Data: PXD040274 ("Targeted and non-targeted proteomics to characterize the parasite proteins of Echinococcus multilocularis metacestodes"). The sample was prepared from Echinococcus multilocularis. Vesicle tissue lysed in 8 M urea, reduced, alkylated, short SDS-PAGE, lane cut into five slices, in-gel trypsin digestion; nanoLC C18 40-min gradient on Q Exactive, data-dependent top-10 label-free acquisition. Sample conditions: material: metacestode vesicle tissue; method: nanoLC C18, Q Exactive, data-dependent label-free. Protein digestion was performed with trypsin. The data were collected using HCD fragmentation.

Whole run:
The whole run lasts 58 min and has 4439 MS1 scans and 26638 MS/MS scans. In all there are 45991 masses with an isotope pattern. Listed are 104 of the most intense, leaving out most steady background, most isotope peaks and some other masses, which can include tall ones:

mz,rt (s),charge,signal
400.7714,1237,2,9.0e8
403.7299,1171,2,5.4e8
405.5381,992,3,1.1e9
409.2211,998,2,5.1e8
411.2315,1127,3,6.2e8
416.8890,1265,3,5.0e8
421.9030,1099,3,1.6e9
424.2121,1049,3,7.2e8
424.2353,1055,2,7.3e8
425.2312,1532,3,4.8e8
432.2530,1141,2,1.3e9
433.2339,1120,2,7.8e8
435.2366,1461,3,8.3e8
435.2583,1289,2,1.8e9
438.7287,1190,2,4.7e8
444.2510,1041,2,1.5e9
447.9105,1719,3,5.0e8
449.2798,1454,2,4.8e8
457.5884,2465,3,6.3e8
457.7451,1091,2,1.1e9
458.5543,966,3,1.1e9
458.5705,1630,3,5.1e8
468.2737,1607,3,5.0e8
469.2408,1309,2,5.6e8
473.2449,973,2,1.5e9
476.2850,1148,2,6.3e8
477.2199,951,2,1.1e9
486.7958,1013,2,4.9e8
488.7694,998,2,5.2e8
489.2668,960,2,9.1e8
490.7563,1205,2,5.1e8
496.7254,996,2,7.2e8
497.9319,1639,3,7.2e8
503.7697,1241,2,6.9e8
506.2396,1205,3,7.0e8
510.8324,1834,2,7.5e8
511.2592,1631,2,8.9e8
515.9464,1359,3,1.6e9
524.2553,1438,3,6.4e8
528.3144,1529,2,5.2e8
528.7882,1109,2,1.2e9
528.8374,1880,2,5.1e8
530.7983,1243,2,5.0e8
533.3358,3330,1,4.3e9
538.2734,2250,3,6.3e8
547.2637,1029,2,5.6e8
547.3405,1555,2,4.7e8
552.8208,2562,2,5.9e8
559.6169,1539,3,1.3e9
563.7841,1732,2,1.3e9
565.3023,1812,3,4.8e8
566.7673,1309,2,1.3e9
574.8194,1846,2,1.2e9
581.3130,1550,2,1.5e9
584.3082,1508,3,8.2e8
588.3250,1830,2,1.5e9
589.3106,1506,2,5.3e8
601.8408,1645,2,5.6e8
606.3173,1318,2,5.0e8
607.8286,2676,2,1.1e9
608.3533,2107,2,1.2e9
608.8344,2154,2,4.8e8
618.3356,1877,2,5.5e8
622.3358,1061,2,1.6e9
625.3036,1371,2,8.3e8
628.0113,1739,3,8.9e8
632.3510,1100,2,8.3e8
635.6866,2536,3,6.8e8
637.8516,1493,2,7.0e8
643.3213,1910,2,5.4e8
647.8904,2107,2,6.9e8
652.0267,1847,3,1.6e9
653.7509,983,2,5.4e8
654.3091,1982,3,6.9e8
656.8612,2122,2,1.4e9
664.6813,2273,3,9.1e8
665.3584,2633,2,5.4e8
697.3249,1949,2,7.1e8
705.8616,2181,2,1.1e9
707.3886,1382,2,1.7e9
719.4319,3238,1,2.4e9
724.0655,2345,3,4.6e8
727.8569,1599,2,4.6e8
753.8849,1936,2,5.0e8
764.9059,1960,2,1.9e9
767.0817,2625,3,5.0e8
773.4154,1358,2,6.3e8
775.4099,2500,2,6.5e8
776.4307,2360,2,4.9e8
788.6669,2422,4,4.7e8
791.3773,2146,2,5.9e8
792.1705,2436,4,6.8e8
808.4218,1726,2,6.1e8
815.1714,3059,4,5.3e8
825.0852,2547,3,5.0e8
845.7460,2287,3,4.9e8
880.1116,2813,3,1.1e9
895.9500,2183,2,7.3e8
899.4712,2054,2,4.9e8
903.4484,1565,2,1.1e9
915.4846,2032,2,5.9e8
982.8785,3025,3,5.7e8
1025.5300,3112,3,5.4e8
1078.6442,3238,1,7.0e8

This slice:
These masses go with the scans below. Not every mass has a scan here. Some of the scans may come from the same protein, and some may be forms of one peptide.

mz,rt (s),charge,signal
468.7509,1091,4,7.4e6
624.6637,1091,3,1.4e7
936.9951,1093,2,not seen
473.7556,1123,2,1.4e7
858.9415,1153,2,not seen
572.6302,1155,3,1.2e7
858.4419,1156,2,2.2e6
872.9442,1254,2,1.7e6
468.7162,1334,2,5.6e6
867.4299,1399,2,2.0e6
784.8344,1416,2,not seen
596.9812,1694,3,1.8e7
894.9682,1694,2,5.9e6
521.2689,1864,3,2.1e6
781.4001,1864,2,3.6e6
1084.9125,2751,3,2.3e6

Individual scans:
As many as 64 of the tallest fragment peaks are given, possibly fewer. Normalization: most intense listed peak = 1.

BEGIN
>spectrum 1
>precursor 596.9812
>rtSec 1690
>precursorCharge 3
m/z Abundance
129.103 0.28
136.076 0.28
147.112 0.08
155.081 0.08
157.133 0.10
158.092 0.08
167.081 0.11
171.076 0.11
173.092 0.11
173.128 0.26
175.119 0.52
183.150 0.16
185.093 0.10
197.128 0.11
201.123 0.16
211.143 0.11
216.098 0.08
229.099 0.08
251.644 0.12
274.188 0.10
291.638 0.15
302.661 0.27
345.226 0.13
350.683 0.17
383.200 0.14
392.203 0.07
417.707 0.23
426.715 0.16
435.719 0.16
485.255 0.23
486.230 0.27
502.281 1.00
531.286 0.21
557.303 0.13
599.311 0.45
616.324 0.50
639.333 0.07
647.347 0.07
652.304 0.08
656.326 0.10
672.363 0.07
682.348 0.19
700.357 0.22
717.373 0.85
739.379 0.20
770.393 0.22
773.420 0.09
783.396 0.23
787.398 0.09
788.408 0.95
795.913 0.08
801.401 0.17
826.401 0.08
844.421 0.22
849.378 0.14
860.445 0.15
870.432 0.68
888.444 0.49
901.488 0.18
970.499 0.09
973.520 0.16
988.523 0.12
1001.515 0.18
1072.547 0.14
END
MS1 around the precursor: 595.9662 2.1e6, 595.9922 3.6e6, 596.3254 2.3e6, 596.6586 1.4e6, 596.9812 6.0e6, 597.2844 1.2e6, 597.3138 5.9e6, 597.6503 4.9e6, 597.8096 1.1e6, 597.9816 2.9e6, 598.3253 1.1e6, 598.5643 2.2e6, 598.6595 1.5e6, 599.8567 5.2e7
Putative peptide: AREELTTSLATNPMVR
P(correct): 99%
Source protein: Secretory carrier-associated membrane protein (EmuJ_001016100, A0A068YJU6)
Fragment assignments: 155.08 int(AT-H2O), 158.09 y(1)-NH3+, 173.09 int(AT), 173.13 int(SL-CO), 175.12 y(1)+, 201.12 int(SL), 216.10 int(TN), 229.10 int(PM), 251.64 y(4)++, 274.19 y(2)+, 350.68 b(6)++, 392.20 b(7)-H2O++, 435.72 b(8)-H2O++, 485.26 y(4)-NH3+, 486.23 b(4)+, 502.28 y(4)+, 599.31 b(5)+, 616.32 y(5)+, 672.36 a(6)+, 682.35 b(6)-H2O+, 700.36 b(6)+, 717.37 y(6)+, 770.39 y(7)-H2O+, 773.42 a(7)+, 783.40 b(7)-H2O+, 788.41 y(7)+, 801.40 b(7)+, 860.45 a(8)+, 870.43 b(8)-H2O+, 888.44 b(8)+, 901.49 y(8)+, 970.50 y(9)-H2O+, 988.52 y(9)+, 1001.52 b(9)+, 1072.55 b(10)+

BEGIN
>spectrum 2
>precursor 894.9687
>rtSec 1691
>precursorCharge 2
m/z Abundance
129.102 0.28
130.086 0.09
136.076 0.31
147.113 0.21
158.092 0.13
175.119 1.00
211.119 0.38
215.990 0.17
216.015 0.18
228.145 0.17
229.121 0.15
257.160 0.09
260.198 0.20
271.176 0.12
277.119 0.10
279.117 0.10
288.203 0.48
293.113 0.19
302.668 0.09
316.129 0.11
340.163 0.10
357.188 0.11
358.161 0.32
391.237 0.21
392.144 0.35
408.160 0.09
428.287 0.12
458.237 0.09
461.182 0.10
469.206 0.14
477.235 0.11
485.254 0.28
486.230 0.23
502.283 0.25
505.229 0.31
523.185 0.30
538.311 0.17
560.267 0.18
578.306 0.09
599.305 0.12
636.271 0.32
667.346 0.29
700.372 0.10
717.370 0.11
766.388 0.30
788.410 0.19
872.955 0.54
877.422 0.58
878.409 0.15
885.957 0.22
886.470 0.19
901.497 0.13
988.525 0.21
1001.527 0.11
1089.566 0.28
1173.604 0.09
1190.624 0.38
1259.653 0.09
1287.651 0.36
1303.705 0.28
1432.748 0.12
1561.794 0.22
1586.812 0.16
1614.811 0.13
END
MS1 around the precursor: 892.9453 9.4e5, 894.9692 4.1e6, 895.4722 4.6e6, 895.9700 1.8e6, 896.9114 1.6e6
The same neutral mass as scan 1, in a different charge state and at about the same time. Recurring here: scan 1's b(6)+, b(9)+, y(1)+, y(4)+, y(6)+, y(7)+, y(8)+ and y(9)+.
Putative peptide: AREELTTSLATNPMVR
P(correct): 99%
Source protein: Secretory carrier-associated membrane protein (EmuJ_001016100, A0A068YJU6)
Fragment assignments: 158.09 y(1)-NH3+, 175.12 y(1)+, 211.12 b(2)-NH3+, 228.15 b(2)+, 257.16 y(2)-NH3+, 340.16 b(3)-NH3+, 357.19 b(3)+, 458.24 a(4)+, 469.21 b(4)-NH3+, 485.25 y(4)-NH3+, 486.23 b(4)+, 502.28 y(4)+, 578.31 b(11)-H2O++, 599.31 b(5)+, 700.37 b(6)+, 717.37 y(6)+, 788.41 y(7)+, 885.96 precursor-H2O++, 901.50 y(8)+, 988.53 y(9)+, 1001.53 b(9)+, 1089.57 y(10)+, 1173.60 b(11)+, 1190.62 y(11)+, 1259.65 a(12)+, 1287.65 b(12)+, 1303.71 y(12)+, 1432.75 y(13)+, 1561.79 y(14)+, 1586.81 a(15)+, 1614.81 b(15)+

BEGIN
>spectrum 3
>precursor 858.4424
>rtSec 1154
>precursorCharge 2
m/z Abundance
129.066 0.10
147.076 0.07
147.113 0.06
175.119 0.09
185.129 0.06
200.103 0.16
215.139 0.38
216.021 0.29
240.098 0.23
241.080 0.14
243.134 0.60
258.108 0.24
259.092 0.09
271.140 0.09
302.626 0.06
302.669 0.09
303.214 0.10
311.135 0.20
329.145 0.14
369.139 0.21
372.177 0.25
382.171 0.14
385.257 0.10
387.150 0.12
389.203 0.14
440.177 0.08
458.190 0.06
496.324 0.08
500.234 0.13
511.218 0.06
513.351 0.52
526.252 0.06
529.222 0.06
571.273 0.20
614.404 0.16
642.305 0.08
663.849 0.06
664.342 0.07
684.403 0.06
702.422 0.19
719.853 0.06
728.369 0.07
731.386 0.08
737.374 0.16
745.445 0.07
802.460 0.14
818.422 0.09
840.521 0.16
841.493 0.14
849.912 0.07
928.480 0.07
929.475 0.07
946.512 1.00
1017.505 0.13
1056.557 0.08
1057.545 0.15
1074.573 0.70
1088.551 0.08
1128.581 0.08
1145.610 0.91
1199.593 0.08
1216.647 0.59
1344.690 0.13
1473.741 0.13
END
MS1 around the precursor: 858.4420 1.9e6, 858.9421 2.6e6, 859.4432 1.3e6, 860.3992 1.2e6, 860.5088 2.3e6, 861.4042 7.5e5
Putative peptide: LEEQAAQSGGMTPIRK
P(correct): 99%
Source protein: Secretory carrier-associated membrane protein (EmuJ_001016100, A0A068YJU6)
Fragment assignments: 147.11 y(1)+, 200.10 int(QA), 215.14 a(2)+, 240.10 int(EQ-H2O), 241.08 int(EE-H2O), 243.13 b(2)+, 258.11 int(EQ), 259.09 int(EE), 271.14 int(QAA), 303.21 y(2)+, 311.14 int(EQA-H2O), 329.15 int(EQA), 369.14 int(EEQ-H2O), 372.18 b(3)+, 387.15 int(EEQ), 458.19 int(EEQA), 496.32 y(4)-NH3+, 500.23 b(4)+, 513.35 y(4)+, 571.27 b(5)+, 614.40 y(5)+, 642.31 b(6)+, 663.85 y(13)-H2O++, 664.34 y(13)-NH3++, 728.37 y(14)-H2O++, 737.37 y(14)++, 745.45 y(6)+, 802.46 y(7)+, 946.51 y(9)+, 1056.56 y(10)-H2O+, 1057.55 y(10)-NH3+, 1074.57 y(10)+, 1128.58 y(11)-NH3+, 1145.61 y(11)+, 1216.65 y(12)+, 1473.74 y(14)+

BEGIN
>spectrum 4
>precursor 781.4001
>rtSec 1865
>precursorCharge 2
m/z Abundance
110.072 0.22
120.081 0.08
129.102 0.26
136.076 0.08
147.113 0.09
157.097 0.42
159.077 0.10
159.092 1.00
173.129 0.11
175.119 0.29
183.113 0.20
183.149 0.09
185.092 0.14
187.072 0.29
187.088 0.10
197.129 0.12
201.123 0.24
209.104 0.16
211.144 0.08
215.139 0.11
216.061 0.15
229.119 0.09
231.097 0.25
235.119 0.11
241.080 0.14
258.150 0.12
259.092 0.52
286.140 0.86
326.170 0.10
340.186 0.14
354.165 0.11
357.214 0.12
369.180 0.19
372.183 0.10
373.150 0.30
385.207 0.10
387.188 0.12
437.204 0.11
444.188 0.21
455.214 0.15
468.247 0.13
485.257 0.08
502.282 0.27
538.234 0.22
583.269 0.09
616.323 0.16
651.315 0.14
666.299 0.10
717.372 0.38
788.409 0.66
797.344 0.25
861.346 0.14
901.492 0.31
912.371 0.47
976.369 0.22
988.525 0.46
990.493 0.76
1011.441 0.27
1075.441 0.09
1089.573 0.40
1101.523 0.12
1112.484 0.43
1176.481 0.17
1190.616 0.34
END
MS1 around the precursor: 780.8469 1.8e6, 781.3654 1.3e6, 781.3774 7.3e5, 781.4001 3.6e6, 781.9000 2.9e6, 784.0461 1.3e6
Compared with scan 1, this peptide measures about 227.14 Da lighter. Shared peaks include scan 1's y(1)+, y(4)+, y(5)+, y(6)+, y(7)+, y(8)+ and y(9)+. Shifted by that mass: that scan's b(4)+ to 259.09 (b(2)+ here).
Putative peptide: EELTTSLATNPMVR
P(correct): 99%
Source protein: Secretory carrier-associated membrane protein (EmuJ_001016100, A0A068YJU6)
Fragment assignments: 175.12 y(1)+, 231.10 a(2)+, 241.08 b(2)-H2O+, 259.09 b(2)+, 354.17 b(3)-H2O+, 444.19 int(TNPM), 455.21 b(4)-H2O+, 485.26 y(4)-NH3+, 502.28 y(4)+, 616.32 y(5)+, 717.37 y(6)+, 788.41 y(7)+, 901.49 y(8)+, 988.53 y(9)+, 1089.57 y(10)+, 1190.62 y(11)+
Likely co-fragmented peptide: VGEVTVDMM(+15.99)YGGMR (2+, m/z 780.85): 157.10 b(2)+, 286.14 b(3)+, 385.21 b(4)+, 583.27 y(5)+, 861.35 y(7)+, 976.37 y(8)+, 1075.44 y(9)+, 1176.48 y(10)+

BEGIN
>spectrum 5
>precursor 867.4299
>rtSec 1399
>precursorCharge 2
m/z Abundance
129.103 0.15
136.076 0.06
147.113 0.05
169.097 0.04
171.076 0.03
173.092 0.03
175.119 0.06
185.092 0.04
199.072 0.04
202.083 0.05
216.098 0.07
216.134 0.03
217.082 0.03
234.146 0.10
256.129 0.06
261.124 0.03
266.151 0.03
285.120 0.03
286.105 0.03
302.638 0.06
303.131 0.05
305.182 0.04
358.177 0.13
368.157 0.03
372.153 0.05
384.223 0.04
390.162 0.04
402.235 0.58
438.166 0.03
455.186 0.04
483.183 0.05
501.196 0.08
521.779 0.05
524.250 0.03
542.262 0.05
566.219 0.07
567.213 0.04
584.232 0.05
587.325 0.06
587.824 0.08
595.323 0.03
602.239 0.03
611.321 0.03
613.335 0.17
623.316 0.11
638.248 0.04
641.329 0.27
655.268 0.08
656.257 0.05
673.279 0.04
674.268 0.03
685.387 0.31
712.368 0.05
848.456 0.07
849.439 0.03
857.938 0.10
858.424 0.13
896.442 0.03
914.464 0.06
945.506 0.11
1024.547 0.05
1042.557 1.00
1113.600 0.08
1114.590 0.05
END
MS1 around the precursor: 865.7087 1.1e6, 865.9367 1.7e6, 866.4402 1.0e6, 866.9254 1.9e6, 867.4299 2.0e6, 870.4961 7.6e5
Putative peptide: ESSNTTAPPYPSVPASK via the M+1 peak
P(correct): 90%
Source protein: Secretory carrier-associated membrane protein (EmuJ_001016100, A0A068YJU6)
Fragment assignments: 129.10 y(1)-H2O+, 136.08 Imm-Y, 147.11 y(1)+, 169.10 int(AP), 173.09 int(TA), 185.09 int(PS), 199.07 b(2)-H2O+, 202.08 int(SN), 216.10 int(NT), 216.13 y(2)-H2O+, 217.08 b(2)+, 234.15 y(2)+, 256.13 int(PAS), 261.12 int(PY), 266.15 int(APP), 285.12 int(SNT-H2O), 286.11 b(3)-H2O+, 303.13 int(SNT), 305.18 y(3)+, 358.18 int(PPY), 384.22 y(4)-H2O+, 390.16 int(SSNT), 402.24 y(4)+, 501.20 b(5)-H2O+, 521.78 y(10)++, 542.26 int(PPYPS), 602.24 b(6)-H2O+, 641.33 int(PPYPSV), 673.28 b(7)-H2O+, 674.27 b(7)-NH3+, 685.39 y(7)+, 848.46 y(8)+, 945.51 y(9)+, 1024.55 y(10)-H2O+, 1042.56 y(10)+, 1113.60 y(11)+

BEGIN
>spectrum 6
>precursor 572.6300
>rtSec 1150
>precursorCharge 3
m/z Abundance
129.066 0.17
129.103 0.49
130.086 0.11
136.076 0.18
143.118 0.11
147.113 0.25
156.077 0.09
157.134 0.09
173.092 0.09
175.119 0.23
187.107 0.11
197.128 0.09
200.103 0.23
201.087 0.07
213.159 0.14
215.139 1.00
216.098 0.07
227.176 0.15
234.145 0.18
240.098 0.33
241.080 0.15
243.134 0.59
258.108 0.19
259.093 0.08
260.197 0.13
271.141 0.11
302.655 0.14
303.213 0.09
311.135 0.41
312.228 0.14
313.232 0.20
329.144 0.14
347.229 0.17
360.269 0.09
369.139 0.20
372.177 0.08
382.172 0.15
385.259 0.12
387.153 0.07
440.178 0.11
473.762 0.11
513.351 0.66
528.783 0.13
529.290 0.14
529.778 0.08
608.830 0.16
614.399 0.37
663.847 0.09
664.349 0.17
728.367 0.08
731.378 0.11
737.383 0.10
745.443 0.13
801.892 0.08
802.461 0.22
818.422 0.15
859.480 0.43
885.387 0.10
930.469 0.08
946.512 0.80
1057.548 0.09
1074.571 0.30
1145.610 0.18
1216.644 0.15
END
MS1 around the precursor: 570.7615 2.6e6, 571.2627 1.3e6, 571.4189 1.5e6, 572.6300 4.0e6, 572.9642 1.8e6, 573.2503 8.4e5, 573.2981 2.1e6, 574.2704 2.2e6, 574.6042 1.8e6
The same neutral mass as scan 3, in a different charge state and at about the same time. Recurring here: scan 3's y(5)+, y(6)+, y(7)+, y(9)+, y(10)+, y(11)+, y(12)+ and y(14)++.
Putative peptide: LEEQAAQSGGMTPIRK
P(correct): 99%
Source protein: Secretory carrier-associated membrane protein (EmuJ_001016100, A0A068YJU6)
Fragment assignments: 129.10 y(1)-H2O+, 130.09 y(1)-NH3+, 147.11 y(1)+, 200.10 int(QA), 215.14 a(2)+, 216.10 int(QS), 240.10 int(EQ-H2O), 241.08 int(EE-H2O), 243.13 b(2)+, 258.11 int(EQ), 259.09 int(EE), 271.14 int(QAA), 303.21 y(2)+, 311.14 int(EQA-H2O), 329.14 int(EQA), 369.14 int(EEQ-H2O), 372.18 b(3)+, 387.15 int(EEQ), 473.76 y(9)++, 513.35 y(4)+, 528.78 y(10)-H2O++, 529.29 y(10)-H2O++ M+1, 608.83 y(12)++, 614.40 y(5)+, 663.85 y(13)-H2O++, 664.35 y(13)-NH3++, 728.37 y(14)-H2O++, 737.38 y(14)++, 745.44 y(6)+, 801.89 y(15)++, 802.46 y(7)+, 859.48 y(8)+, 946.51 y(9)+, 1057.55 y(10)-NH3+, 1074.57 y(10)+, 1145.61 y(11)+, 1216.64 y(12)+

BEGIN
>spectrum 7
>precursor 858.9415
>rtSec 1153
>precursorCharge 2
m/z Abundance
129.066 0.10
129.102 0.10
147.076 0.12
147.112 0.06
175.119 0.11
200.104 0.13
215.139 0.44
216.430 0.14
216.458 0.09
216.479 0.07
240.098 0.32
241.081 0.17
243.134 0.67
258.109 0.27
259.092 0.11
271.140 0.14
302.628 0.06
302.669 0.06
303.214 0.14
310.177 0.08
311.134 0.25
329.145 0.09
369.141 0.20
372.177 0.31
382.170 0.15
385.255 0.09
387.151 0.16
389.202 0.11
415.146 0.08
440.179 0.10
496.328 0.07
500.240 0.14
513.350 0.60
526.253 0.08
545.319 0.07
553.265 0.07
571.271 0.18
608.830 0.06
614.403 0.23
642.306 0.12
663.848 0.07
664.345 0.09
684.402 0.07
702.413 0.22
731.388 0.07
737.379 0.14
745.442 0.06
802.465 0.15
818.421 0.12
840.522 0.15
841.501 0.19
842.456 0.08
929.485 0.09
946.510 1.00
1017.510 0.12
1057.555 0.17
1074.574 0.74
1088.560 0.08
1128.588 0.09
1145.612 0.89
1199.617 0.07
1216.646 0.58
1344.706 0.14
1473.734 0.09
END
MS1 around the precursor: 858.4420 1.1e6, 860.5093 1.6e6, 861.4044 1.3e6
Putative peptide: LEEQAAQSGGMTPIRK via the M+1 peak
P(correct): 99%
Source protein: Secretory carrier-associated membrane protein (EmuJ_001016100, A0A068YJU6)
Fragment assignments: 129.10 y(1)-H2O+, 147.11 y(1)+, 200.10 int(QA), 215.14 a(2)+, 240.10 int(EQ-H2O), 241.08 int(EE-H2O), 243.13 b(2)+, 258.11 int(EQ), 259.09 int(EE), 271.14 int(QAA), 303.21 y(2)+, 311.13 int(EQA-H2O), 329.15 int(EQA), 369.14 int(EEQ-H2O), 372.18 b(3)+, 387.15 int(EEQ), 496.33 y(4)-NH3+, 500.24 b(4)+, 513.35 y(4)+, 553.27 b(5)-H2O+, 571.27 b(5)+, 608.83 y(12)++, 614.40 y(5)+, 642.31 b(6)+, 663.85 y(13)-H2O++, 664.35 y(13)-NH3++, 737.38 y(14)++, 745.44 y(6)+, 802.47 y(7)+, 842.46 y(8)-NH3+, 929.49 y(9)-NH3+, 946.51 y(9)+, 1057.56 y(10)-NH3+, 1074.57 y(10)+, 1128.59 y(11)-NH3+, 1145.61 y(11)+, 1199.62 y(12)-NH3+, 1216.65 y(12)+, 1344.71 y(13)+, 1473.73 y(14)+

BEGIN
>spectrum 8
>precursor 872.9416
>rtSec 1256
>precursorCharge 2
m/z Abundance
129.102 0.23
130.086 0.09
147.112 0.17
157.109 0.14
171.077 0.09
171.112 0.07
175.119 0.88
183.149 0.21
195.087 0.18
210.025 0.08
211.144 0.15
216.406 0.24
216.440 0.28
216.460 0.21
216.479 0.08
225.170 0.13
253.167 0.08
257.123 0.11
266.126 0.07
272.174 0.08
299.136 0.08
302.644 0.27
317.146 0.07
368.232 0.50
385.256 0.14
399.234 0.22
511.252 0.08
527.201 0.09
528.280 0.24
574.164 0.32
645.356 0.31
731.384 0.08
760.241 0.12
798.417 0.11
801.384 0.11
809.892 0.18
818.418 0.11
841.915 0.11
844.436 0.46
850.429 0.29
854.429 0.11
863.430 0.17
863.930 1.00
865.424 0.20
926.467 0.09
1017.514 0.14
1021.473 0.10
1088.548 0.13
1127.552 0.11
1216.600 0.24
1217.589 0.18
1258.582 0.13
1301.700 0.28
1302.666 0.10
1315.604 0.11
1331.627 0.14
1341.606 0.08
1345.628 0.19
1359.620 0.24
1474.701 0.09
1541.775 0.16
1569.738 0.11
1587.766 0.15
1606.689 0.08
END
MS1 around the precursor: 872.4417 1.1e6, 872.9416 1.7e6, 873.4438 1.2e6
Putative peptide: RLEEQAAQSGGMTPIR via the M+1 peak
P(correct): 99%
Source protein: Secretory carrier-associated membrane protein (EmuJ_001016100, A0A068YJU6)
Fragment assignments: 157.11 y(1)-H2O+, 175.12 y(1)+, 183.15 int(PI-CO), 211.14 int(PI), 253.17 b(2)-NH3+, 368.23 y(3)-NH3+, 385.26 y(3)+, 399.23 b(3)+, 511.25 b(4)-NH3+, 528.28 b(4)+, 731.38 y(7)+, 798.42 b(7)+, 801.38 y(8)-NH3+, 818.42 y(8)+, 863.43 precursor-H2O++, 863.93 precursor-NH3++, 926.47 b(8)+, 1017.51 y(10)+, 1088.55 y(11)+, 1127.55 b(11)+, 1216.60 y(12)+, 1258.58 b(12)+, 1331.63 a(13)+, 1341.61 b(13)-H2O+, 1345.63 y(13)+, 1359.62 b(13)+, 1474.70 y(14)+, 1541.78 a(15)+, 1569.74 b(15)+, 1587.77 y(15)+

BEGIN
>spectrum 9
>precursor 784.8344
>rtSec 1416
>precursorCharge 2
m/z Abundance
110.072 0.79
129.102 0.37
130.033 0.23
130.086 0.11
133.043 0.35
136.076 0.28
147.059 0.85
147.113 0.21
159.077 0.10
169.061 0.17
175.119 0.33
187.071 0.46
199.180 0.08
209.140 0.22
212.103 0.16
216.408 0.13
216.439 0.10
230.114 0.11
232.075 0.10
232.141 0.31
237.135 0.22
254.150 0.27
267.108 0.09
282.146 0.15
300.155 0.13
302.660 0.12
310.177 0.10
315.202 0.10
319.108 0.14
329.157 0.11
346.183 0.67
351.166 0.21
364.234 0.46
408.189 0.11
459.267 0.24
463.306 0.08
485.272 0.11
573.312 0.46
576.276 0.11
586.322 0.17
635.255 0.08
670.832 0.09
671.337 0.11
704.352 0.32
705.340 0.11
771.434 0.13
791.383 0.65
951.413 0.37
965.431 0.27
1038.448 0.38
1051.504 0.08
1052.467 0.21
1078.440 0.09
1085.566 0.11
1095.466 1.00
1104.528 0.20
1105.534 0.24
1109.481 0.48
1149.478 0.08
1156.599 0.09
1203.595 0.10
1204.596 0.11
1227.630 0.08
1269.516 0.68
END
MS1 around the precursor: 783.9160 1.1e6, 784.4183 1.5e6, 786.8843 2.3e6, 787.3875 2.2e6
Putative peptide: unidentified
Several fragments fit a peptide of similar m/z: LLHVSQAIEHEYK (2+, m/z 783.92): 147.11 y(1)+, 310.18 y(2)+, 364.23 b(3)+, 463.31 b(4)+, 576.28 y(4)+, 1104.53 y(9)+, 1203.60 y(10)+

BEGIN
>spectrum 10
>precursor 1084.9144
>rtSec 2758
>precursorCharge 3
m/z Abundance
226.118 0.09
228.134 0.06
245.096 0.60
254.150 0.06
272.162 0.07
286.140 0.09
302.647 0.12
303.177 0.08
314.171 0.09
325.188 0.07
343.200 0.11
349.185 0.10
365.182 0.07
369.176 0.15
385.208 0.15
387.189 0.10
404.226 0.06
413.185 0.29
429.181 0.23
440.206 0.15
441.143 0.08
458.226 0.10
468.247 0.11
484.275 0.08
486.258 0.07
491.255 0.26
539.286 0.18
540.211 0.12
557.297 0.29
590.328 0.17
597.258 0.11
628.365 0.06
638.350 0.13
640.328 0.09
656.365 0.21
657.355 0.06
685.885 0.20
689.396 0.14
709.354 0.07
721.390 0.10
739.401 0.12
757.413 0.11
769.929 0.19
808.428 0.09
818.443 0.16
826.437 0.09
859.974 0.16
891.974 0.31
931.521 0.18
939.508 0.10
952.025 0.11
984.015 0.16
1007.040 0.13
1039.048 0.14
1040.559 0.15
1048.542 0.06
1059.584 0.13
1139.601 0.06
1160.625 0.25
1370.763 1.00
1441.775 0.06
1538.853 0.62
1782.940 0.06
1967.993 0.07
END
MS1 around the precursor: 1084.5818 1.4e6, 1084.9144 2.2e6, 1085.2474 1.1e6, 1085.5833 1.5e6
Putative peptide: unidentified

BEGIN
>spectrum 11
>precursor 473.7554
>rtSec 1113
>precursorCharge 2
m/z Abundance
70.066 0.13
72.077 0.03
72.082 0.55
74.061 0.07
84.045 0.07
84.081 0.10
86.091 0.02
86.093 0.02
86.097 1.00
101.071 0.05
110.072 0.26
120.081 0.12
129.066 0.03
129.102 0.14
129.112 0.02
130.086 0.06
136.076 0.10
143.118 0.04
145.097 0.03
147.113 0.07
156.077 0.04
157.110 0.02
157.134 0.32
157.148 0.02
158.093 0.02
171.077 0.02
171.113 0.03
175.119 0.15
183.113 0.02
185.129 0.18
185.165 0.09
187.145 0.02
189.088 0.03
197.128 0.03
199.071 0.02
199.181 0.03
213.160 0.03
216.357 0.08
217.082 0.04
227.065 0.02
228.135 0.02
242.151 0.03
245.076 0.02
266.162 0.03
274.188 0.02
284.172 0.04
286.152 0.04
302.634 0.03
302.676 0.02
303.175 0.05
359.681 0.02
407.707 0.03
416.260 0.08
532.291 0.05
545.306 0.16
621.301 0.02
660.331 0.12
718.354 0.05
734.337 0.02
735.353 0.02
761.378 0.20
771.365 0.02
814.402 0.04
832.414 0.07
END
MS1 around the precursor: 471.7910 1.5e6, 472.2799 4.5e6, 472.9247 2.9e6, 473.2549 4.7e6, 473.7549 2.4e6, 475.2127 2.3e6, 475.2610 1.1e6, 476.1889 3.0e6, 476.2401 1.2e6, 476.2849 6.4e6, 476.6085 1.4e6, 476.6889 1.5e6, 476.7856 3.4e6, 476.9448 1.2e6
Putative peptide: LATDELQR via the M+1 peak
P(correct): 99%
Source protein: Secretory carrier-associated membrane protein (EmuJ_001016100, A0A068YJU6)
Fragment assignments: 74.06 Imm-T, 84.05 Imm-E-H2O, 86.10 Imm-L/I, 101.07 Imm-Q, 129.11 Imm-R, 157.13 a(2)+, 158.09 y(1)-NH3+, 175.12 y(1)+, 185.13 b(2)+, 189.09 int(TD-CO), 199.07 int(TD-H2O), 217.08 int(TD), 227.07 int(DE-H2O), 242.15 int(LQ), 245.08 int(DE), 286.15 y(2)-NH3+, 303.18 y(2)+, 407.71 y(7)-H2O++, 416.26 y(3)+, 545.31 y(4)+, 660.33 y(5)+, 761.38 y(6)+, 814.40 y(7)-H2O+, 832.41 y(7)+

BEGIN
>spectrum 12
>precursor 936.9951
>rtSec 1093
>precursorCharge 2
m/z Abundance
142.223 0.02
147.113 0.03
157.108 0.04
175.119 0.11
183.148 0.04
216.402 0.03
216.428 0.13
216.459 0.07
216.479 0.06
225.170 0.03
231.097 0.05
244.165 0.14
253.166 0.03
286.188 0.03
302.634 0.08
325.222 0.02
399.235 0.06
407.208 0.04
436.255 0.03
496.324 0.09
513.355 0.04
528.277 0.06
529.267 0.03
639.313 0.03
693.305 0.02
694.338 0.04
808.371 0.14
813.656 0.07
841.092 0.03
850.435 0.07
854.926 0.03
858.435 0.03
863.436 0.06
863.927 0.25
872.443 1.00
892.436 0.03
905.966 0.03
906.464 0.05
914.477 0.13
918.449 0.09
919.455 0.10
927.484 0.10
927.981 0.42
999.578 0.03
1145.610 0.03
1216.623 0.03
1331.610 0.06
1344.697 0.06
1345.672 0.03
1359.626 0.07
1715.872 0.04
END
Putative peptide: RLEEQAAQSGGMTPIRK via the M+1 peak
P(correct): 90%
Source protein: Secretory carrier-associated membrane protein (EmuJ_001016100, A0A068YJU6)
Fragment assignments: 147.11 y(1)+, 253.17 b(2)-NH3+, 286.19 y(2)-NH3+, 399.24 b(3)+, 496.32 y(4)-NH3+, 513.36 y(4)+, 528.28 b(4)+, 639.31 b(5)-NH3+, 854.93 b(16)-NH3++, 858.44 y(16)++, 863.44 b(16)++, 927.48 precursor-H2O++, 927.98 precursor-NH3++, 1145.61 y(11)+, 1344.70 y(13)+, 1359.63 b(13)+, 1715.87 y(16)+

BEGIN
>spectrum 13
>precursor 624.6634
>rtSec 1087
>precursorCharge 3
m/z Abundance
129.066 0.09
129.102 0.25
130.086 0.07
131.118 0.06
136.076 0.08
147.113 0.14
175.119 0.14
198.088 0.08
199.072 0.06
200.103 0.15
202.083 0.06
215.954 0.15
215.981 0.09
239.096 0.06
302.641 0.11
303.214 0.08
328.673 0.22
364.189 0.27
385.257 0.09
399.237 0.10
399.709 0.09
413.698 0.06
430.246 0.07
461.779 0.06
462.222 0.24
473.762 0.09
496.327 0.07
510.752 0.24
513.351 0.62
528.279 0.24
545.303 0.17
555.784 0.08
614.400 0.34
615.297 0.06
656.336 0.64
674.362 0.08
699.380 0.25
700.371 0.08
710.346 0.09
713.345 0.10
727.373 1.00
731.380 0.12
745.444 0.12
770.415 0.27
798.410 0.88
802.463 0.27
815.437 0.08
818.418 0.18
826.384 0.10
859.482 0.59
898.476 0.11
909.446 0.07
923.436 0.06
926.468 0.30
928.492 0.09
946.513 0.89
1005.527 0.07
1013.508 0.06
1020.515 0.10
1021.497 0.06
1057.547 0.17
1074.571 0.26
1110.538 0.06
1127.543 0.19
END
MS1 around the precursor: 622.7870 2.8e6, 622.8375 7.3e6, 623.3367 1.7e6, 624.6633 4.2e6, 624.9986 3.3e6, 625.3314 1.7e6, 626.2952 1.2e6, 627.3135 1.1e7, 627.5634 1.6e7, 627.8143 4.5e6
Relative to scan 3, the neutral mass is about 156.10 Da heavier. The peaks in common include scan 3's y(1)+, y(2)+, y(4)+, y(5)+, y(6)+, y(7)+, y(9)+ and y(10)+. Moved by the same mass: that scan's b(2)+ to 399.24 (b(3)+ here), b(3)+ to 528.28 (b(4)+ here), b(4)+ to 656.34 (b(5)+ here), b(5)+ to 727.37 (b(6)+ here), b(6)+ to 798.41 (b(7)+ here).
Putative peptide: RLEEQAAQSGGMTPIRK
P(correct): 99%
Source protein: Secretory carrier-associated membrane protein (EmuJ_001016100, A0A068YJU6)
Fragment assignments: 129.10 y(1)-H2O+, 130.09 y(1)-NH3+, 147.11 y(1)+, 200.10 int(QA), 202.08 int(SGG), 303.21 y(2)+, 328.67 b(5)++, 364.19 b(6)++, 399.24 b(3)+, 399.71 b(7)++, 430.25 y(8)++, 473.76 y(9)++, 496.33 y(4)-NH3+, 513.35 y(4)+, 528.28 b(4)+, 614.40 y(5)+, 656.34 b(5)+, 699.38 a(6)+, 710.35 b(6)-NH3+, 727.37 b(6)+, 745.44 y(6)+, 770.42 a(7)+, 798.41 b(7)+, 802.46 y(7)+, 859.48 y(8)+, 898.48 a(8)+, 909.45 b(8)-NH3+, 926.47 b(8)+, 946.51 y(9)+, 1013.51 b(9)+, 1057.55 y(10)-NH3+, 1074.57 y(10)+, 1127.54 b(11)+

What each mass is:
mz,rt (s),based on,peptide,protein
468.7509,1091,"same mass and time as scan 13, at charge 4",RLEEQAAQSGGMTPIRK,Secretory carrier-associated membrane protein (A0A068YJU6)
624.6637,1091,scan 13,RLEEQAAQSGGMTPIRK,Secretory carrier-associated membrane protein (A0A068YJU6)
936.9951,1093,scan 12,RLEEQAAQSGGMTPIRK via the M+1 peak,Secretory carrier-associated membrane protein (A0A068YJU6)
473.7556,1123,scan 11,LATDELQR via the M+1 peak,Secretory carrier-associated membrane protein (A0A068YJU6)
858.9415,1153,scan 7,LEEQAAQSGGMTPIRK via the M+1 peak,Secretory carrier-associated membrane protein (A0A068YJU6)
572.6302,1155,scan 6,LEEQAAQSGGMTPIRK,Secretory carrier-associated membrane protein (A0A068YJU6)
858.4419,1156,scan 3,LEEQAAQSGGMTPIRK,Secretory carrier-associated membrane protein (A0A068YJU6)
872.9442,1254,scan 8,RLEEQAAQSGGMTPIR via the M+1 peak,Secretory carrier-associated membrane protein (A0A068YJU6)
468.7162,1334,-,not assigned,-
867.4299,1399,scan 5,ESSNTTAPPYPSVPASK via the M+1 peak,Secretory carrier-associated membrane protein (A0A068YJU6)
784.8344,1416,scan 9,not assigned,-
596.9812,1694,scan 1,AREELTTSLATNPMVR,Secretory carrier-associated membrane protein (A0A068YJU6)
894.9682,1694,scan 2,AREELTTSLATNPMVR,Secretory carrier-associated membrane protein (A0A068YJU6)
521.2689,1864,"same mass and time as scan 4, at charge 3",EELTTSLATNPMVR,Secretory carrier-associated membrane protein (A0A068YJU6)
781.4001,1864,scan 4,EELTTSLATNPMVR,Secretory carrier-associated membrane protein (A0A068YJU6)
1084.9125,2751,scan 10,not assigned,-

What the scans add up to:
- Scans 1, 2, 3, 4, 5, 6, 7, 8, 11, 12 and 13: 7 peptides of Secretory carrier-associated membrane protein (EmuJ_001016100, A0A068YJU6). These scans cover residues 51-75, 96-112 and 295-310 of its 372 residues.